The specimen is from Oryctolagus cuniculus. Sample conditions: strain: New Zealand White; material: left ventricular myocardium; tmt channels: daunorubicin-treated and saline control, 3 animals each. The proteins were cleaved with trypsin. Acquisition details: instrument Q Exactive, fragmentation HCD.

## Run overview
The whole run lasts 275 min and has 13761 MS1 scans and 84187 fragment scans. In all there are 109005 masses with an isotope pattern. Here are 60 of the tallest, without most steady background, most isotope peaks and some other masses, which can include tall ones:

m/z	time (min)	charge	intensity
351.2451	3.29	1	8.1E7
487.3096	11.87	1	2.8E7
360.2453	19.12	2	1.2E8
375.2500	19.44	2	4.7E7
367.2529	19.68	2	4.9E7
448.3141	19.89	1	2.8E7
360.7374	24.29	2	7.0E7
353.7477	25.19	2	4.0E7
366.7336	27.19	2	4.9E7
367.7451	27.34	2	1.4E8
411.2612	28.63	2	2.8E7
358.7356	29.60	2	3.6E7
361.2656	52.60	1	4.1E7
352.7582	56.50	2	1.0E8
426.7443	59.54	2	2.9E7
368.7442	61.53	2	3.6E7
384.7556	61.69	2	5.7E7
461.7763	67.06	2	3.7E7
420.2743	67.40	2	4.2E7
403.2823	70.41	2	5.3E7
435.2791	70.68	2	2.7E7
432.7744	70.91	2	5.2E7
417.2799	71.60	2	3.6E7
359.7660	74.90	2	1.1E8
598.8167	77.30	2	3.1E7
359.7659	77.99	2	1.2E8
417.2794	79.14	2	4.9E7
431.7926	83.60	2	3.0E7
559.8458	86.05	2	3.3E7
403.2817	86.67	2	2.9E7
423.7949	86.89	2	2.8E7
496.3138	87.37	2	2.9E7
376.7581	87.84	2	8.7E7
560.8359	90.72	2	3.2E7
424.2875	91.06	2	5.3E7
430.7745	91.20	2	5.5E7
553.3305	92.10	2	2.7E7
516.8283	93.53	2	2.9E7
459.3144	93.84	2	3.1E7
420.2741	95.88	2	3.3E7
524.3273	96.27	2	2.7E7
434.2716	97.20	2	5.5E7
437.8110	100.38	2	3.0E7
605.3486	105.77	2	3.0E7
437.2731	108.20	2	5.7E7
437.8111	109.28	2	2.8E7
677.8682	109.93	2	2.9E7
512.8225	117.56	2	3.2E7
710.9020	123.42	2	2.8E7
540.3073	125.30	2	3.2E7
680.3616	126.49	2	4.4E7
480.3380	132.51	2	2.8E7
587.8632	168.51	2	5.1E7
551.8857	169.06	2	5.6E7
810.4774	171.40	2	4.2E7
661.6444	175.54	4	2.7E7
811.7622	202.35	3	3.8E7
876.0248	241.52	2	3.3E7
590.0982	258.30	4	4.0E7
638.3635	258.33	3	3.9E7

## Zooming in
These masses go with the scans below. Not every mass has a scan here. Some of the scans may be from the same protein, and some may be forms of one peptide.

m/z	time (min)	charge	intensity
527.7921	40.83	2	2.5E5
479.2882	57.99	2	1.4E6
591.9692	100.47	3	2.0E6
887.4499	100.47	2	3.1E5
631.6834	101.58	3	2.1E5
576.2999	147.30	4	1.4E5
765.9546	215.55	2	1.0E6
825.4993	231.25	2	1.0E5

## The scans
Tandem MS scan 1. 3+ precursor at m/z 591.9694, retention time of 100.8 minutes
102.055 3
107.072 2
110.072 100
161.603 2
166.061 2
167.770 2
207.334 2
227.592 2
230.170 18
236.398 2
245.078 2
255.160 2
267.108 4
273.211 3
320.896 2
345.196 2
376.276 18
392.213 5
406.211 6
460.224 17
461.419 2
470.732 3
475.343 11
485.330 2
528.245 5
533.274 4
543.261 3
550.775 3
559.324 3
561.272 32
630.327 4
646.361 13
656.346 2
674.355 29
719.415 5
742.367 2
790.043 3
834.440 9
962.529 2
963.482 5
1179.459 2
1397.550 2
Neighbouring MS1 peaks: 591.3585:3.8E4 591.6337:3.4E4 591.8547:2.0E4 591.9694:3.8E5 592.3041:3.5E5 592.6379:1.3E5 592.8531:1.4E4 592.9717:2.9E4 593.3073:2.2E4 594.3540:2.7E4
Peak annotations: 376.276: y1+ | 475.343: y2+ | 719.415: y4+ | 834.440: y5+ | 963.482: y6+ | 550.775: y7++ | 345.196: b1+ | 460.224: b2+ | 561.272: b3+ | 674.355: b4+ | 406.211: b5++ | 470.732: b6++ | 528.245: b7++ | 543.261: b3-H2O+ | 656.346: b4-H2O+ | 533.274: a3+ | 646.361: a4+ | 245.078: int. ED | 267.108: int. HE | 102.055: E immonium | 110.072: H immonium | 230.170: intact tag
Assignment: (tmt)-DDTIHEDEDVK(tmt)
Probability: 99%
Next best: none found

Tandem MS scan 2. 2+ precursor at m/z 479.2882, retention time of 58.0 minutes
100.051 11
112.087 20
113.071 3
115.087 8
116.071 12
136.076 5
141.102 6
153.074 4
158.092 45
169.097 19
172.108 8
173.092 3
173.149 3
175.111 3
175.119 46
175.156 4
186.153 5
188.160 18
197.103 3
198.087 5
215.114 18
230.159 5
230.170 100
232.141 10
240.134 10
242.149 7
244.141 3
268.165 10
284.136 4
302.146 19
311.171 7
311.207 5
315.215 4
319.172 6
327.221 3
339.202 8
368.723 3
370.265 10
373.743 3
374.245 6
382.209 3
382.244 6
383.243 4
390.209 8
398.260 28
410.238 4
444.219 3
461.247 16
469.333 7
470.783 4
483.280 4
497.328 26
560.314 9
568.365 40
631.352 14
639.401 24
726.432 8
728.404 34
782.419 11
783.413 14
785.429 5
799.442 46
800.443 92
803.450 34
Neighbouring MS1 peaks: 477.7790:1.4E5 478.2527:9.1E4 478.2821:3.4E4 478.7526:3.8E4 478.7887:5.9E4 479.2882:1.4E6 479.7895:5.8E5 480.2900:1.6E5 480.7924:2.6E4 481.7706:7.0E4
Peak annotations: 175.119: y1+ | 232.141: y2+ | 319.172: y3+ | 390.209: y4+ | 461.247: y5+ | 560.314: y6+ | 631.352: y7+ | 327.221: b1+ | 398.260: b2+ | 497.328: b3+ | 568.365: b4+ | 639.401: b5+ | 726.432: b6+ | 158.092: y1-NH3+ | 215.114: y2-NH3+ | 302.146: y3-NH3+ | 444.219: y5-NH3+ | 370.265: a2+ | 469.333: a3+ | 242.149: int. AVA | 112.087: R-NH3 immonium | 230.170: intact tag
Assignment: (tmt)-PAVAASGR
Probability: 99%
Next best: none found

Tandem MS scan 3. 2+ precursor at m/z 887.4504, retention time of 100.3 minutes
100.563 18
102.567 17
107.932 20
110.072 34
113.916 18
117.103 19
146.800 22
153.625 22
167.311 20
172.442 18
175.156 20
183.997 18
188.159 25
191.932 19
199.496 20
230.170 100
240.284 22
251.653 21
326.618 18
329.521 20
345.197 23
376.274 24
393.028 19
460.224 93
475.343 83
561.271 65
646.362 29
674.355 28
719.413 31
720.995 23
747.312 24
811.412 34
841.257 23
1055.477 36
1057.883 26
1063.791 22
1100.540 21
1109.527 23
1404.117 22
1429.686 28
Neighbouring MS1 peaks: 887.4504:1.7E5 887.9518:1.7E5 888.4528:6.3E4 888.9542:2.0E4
The same neutral mass as scan 1, at another charge and at about the same time. Shared peaks include that scan's b1+, b2+, b3+, b4+, y1+, y2+ and y4+.
Peak annotations: 376.274: y1+ | 475.343: y2+ | 719.413: y4+ | 1100.540: y7+ | 1429.686: y10+ | 345.197: b1+ | 460.224: b2+ | 561.271: b3+ | 674.355: b4+ | 811.412: b5+ | 1055.477: b7+ | 646.362: a4+ | 110.072: H immonium | 230.170: intact tag
Assignment: (tmt)-DDTIHEDEDVK(tmt)
Probability: 99%
Next best: none found

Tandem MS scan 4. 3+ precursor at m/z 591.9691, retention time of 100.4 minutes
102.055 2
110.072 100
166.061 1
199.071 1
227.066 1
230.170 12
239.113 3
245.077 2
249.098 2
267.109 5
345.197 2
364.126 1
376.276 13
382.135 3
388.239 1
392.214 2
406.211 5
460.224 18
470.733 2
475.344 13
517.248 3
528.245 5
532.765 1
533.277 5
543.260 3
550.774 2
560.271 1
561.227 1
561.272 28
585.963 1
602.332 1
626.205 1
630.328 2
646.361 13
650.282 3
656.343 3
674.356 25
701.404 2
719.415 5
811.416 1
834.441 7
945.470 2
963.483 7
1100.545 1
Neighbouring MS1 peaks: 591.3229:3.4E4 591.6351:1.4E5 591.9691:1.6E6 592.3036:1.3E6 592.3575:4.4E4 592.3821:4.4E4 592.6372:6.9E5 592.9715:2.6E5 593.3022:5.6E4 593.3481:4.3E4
Same neutral mass as scan 3, at another charge and at about the same time. Shared peaks include scan 3's b2+, b3+, b4+, b5+, y1+, y2+, y4+ and y7+.
Peak annotations: 376.276: y1+ | 475.344: y2+ | 719.415: y4+ | 834.441: y5+ | 963.483: y6+ | 1100.545: y7+ | 550.774: y7++ | 345.197: b1+ | 460.224: b2+ | 561.272: b3+ | 674.356: b4+ | 811.416: b5+ | 406.211: b5++ | 470.733: b6++ | 528.245: b7++ | 650.282: b9++ | 701.404: y4-H2O+ | 945.470: y6-H2O+ | 543.260: b3-H2O+ | 656.343: b4-H2O+ | 533.277: a3+ | 646.361: a4+ | 585.963: p-H2O+++ | 227.066: int. ED-H2O | 239.113: int. HE-CO | 245.077: int. ED | 249.098: int. HE-H2O | 267.109: int. HE | 364.126: int. HED-H2O | 382.135: int. HED | 102.055: E immonium | 110.072: H immonium | 230.170: intact tag
Assignment: (tmt)-DDTIHEDEDVK(tmt)
Probability: 99%
Next best: none found

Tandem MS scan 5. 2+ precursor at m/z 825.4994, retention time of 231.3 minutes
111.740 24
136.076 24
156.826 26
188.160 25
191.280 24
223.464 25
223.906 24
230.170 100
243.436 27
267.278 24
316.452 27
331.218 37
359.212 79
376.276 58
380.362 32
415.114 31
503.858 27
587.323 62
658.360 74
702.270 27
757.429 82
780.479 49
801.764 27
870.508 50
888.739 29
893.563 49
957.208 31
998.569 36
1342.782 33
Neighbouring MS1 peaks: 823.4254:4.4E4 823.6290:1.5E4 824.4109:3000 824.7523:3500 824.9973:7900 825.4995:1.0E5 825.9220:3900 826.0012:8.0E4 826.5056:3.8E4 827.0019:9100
Peak annotations: 376.276: y1+ | 780.479: y4+ | 893.563: y5+ | 359.212: b1+ | 587.323: b3+ | 658.360: b4+ | 757.429: b5+ | 870.508: b6+ | 998.569: b7+ | 331.218: a1+ | 136.076: Y immonium | 230.170: intact tag
Assignment: (tmt)-EVEAVLQYLK(tmt)
Probability: 99%
Next best: none found

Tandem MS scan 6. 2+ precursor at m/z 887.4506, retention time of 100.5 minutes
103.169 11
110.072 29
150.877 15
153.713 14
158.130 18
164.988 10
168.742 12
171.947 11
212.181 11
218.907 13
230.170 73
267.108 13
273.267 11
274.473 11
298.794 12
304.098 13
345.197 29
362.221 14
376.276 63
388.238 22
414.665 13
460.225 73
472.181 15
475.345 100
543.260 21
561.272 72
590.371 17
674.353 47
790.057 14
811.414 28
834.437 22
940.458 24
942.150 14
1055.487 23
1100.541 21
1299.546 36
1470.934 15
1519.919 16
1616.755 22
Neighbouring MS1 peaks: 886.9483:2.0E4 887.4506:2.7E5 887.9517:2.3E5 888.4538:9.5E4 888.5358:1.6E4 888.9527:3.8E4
Same neutral mass as scan 1, in a different charge state and at about the same time. Recurring here: scan 1's b1+, b2+, b3+, b4+, y1+, y2+ and y5+.
Peak annotations: 376.276: y1+ | 475.345: y2+ | 590.371: y3+ | 834.437: y5+ | 1100.541: y7+ | 345.197: b1+ | 460.225: b2+ | 561.272: b3+ | 674.353: b4+ | 811.414: b5+ | 940.458: b6+ | 1055.487: b7+ | 1299.546: b9+ | 543.260: b3-H2O+ | 267.108: int. HE | 110.072: H immonium | 230.170: intact tag
Assignment: (tmt)-DDTIHEDEDVK(tmt)
Probability: 99%
Next best: none found

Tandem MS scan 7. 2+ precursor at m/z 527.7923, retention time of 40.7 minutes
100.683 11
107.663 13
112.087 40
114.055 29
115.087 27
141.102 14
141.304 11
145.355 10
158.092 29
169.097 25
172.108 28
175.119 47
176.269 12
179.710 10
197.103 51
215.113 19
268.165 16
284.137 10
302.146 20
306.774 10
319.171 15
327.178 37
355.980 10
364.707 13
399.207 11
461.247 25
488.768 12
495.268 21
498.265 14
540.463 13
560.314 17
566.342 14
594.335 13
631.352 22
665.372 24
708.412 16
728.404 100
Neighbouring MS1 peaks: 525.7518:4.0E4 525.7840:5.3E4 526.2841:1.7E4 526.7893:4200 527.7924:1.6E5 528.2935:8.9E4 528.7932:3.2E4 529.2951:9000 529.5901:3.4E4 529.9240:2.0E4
Compared with scan 2, the neutral mass is about 97.01 Da heavier. Recurring here: scan 2's y1+, y3+, y5+, y6+ and y7+. Moved by the same mass: that scan's b2+ to 495.268 (b5+ here), b3+ to 594.335 (b6+ here), b4+ to 665.372 (b7+ here).
Peak annotations: 175.119: y1+ | 319.171: y3+ | 461.247: y5+ | 560.314: y6+ | 631.352: y7+ | 728.404: y8+ | 364.707: y8++ | 114.055: b1+ | 327.178: b3+ | 495.268: b5+ | 594.335: b6+ | 665.372: b7+ | 158.092: y1-NH3+ | 215.113: y2-NH3+ | 302.146: y3-NH3+ | 566.342: a6+ | 141.102: int. PA-CO | 169.097: int. PA | 268.165: int. PAV | 112.087: R-NH3 immonium
Assignment: (ac)-AGRPAVAASGR
Probability: 99%
Next best: none found

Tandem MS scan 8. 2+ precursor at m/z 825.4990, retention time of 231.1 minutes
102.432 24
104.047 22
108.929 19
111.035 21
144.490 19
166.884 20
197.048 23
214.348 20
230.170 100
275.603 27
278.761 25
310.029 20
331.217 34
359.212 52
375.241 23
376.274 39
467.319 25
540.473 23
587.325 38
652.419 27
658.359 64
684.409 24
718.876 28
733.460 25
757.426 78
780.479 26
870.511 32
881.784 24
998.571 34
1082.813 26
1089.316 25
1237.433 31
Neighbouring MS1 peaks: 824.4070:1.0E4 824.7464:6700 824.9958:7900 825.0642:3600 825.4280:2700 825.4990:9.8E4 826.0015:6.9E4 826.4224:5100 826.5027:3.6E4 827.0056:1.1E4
Same precursor as scan 5 and at about the same time. The peaks in common include scan 5's b1+, b3+, b4+, b5+, b6+, b7+, y1+ and y4+.
Peak annotations: 376.274: y1+ | 652.419: y3+ | 780.479: y4+ | 359.212: b1+ | 587.325: b3+ | 658.359: b4+ | 757.426: b5+ | 870.511: b6+ | 998.571: b7+ | 331.217: a1+ | 230.170: intact tag
Assignment: (tmt)-EVEAVLQYLK(tmt)
Probability: 99%
Next best: none found

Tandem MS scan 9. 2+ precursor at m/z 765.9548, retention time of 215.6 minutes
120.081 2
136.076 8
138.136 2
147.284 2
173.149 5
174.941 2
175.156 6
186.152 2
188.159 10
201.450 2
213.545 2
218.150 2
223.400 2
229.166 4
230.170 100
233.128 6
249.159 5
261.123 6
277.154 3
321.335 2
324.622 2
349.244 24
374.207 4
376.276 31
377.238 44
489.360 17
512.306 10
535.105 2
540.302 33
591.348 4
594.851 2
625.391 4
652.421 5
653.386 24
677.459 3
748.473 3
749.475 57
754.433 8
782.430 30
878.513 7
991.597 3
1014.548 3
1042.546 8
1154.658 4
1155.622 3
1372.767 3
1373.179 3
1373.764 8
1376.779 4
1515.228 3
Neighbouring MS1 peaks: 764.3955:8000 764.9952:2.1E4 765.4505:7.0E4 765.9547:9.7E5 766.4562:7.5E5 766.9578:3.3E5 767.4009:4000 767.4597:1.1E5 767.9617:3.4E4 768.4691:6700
Peak annotations: 376.276: y1+ | 489.360: y2+ | 652.421: y3+ | 749.475: y4+ | 878.513: y5+ | 991.597: y6+ | 1154.658: y7+ | 377.238: b1+ | 540.302: b2+ | 653.386: b3+ | 782.430: b4+ | 1042.546: b6+ | 1155.622: b7+ | 349.244: a1+ | 512.306: a2+ | 625.391: a3+ | 754.433: a4+ | 1014.548: a6+ | 233.128: int. PY-CO | 249.159: int. YL-CO | 261.123: int. PY | 277.154: int. YL | 374.207: int. PYL | 120.081: F immonium | 136.076: Y immonium | 230.170: intact tag
Assignment: (tmt)-FYLEPYLK(tmt)
Probability: 99%
Next best: none found

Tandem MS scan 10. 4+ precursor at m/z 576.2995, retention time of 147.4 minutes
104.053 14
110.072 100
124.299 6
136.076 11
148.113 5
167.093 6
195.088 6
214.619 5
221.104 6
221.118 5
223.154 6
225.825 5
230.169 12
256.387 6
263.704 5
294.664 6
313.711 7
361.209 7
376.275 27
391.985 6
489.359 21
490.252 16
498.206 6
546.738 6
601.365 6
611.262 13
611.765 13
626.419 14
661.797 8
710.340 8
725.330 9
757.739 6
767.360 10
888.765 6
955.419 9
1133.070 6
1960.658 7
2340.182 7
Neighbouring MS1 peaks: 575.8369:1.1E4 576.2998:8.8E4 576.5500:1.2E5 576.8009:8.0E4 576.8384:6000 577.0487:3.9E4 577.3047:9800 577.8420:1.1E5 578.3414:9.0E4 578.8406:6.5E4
Peak annotations: 376.275: y1+ | 489.359: y2+ | 626.419: y3+ | 313.711: y3++ | 361.209: b1+ | 490.252: b2+ | 710.340: b4+ | 767.360: b5+ | 955.419: b7+ | 546.738: b8++ | 611.262: b9++ | 167.093: int. GH-CO | 195.088: int. GH | 104.053: M immonium | 110.072: H immonium | 136.076: Y immonium | 230.169: intact tag | 611.765: b9++ 13C
Assignment: (tmt)-MEYGGMGHEVQVEHIK(tmt)
Probability: 99%
Next best: none found

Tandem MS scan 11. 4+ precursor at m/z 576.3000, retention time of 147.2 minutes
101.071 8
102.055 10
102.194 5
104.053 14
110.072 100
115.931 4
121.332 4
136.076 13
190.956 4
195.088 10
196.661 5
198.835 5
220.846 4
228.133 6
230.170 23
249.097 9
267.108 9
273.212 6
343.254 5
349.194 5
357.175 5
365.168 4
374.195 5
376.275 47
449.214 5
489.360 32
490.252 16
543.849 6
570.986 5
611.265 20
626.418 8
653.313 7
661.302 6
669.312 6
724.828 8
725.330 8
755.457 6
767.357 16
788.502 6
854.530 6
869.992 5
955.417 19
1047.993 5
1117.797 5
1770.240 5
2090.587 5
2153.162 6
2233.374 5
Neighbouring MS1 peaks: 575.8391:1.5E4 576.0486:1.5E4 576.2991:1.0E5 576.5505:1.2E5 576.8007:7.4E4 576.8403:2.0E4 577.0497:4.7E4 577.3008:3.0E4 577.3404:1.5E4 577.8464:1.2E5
Same precursor as scan 10 and at about the same time. Shared peaks include that scan's b2+, b5+, b7+, b9++, y1+, y2+ and y3+.
Peak annotations: 376.275: y1+ | 489.360: y2+ | 626.418: y3+ | 755.457: y4+ | 854.530: y5+ | 490.252: b2+ | 653.313: b3+ | 767.357: b5+ | 955.417: b7+ | 611.265: b9++ | 724.828: b11++ | 195.088: int. GH | 228.133: int. VQ | 249.097: int. HE-H2O | 267.108: int. HE | 357.175: int. EVQ | 101.071: Q immonium | 102.055: E immonium | 104.053: M immonium | 110.072: H immonium | 136.076: Y immonium | 230.170: intact tag | 725.330: b11++ 13C
Assignment: (tmt)-MEYGGMGHEVQVEHIK(tmt)
Probability: 99%
Next best: none found

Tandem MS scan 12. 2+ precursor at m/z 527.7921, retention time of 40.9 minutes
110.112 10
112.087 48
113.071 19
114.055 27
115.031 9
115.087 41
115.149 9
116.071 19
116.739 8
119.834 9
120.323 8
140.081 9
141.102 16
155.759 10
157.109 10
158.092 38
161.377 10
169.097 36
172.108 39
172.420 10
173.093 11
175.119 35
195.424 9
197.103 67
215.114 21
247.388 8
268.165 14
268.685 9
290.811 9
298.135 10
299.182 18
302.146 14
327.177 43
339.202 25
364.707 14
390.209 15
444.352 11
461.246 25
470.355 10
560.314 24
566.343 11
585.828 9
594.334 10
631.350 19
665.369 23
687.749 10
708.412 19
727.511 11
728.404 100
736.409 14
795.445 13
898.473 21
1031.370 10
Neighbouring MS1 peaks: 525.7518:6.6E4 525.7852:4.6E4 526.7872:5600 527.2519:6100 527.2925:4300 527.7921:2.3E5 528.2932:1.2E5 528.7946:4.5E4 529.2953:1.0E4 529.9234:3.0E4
The same precursor as scan 7 and at about the same time. The peaks in common include scan 7's b6+, b7+, y1+, y5+, y6+, y7+, y8+ and y8++.
Peak annotations: 175.119: y1+ | 390.209: y4+ | 461.246: y5+ | 560.314: y6+ | 631.350: y7+ | 728.404: y8+ | 364.707: y8++ | 114.055: b1+ | 327.177: b3+ | 594.334: b6+ | 665.369: b7+ | 736.409: b8+ | 157.109: y1-H2O+ | 158.092: y1-NH3+ | 215.114: y2-NH3+ | 302.146: y3-NH3+ | 299.182: a3+ | 566.343: a6+ | 708.412: a8+ | 141.102: int. PA-CO | 169.097: int. PA | 268.165: int. PAV | 339.202: int. PAVA | 112.087: R-NH3 immonium
Assignment: (ac)-AGRPAVAASGR
Probability: 99%
Next best: none found

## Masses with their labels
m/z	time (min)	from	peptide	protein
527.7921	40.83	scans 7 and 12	(ac)-AGRPAVAASGR	Cytochrome b-c1 complex subunit 7 (A0A5F9DPU5)
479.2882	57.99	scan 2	(tmt)-PAVAASGR	Cytochrome b-c1 complex subunit 7 (A0A5F9DPU5)
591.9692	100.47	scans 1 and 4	(tmt)-DDTIHEDEDVK(tmt)	Cytochrome b-c1 complex subunit 7 (A0A5F9DPU5)
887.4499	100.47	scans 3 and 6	(tmt)-DDTIHEDEDVK(tmt)	Cytochrome b-c1 complex subunit 7 (A0A5F9DPU5)
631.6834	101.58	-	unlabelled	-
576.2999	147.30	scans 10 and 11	(tmt)-MEYGGMGHEVQVEHIK(tmt)	CMBL
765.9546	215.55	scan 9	(tmt)-FYLEPYLK(tmt)	Cytochrome b-c1 complex subunit 7 (A0A5F9DPU5)
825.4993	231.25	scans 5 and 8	(tmt)-EVEAVLQYLK(tmt)	CMBL

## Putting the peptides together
- Scans 1, 2, 3, 4, 6, 7, 9 and 12: 4 peptides of Cytochrome b-c1 complex subunit 7 (LOC100337966, A0A5F9DPU5). These scans cover residues 2-12, 35-45 and 89-96 of its 111 residues.
- Scans 5, 8, 10 and 11: 2 peptides of Carboxymethylenebutenolidase homolog (CMBL, G1SQA1). These scans cover residues 16-31 and 109-118 of its 245 residues.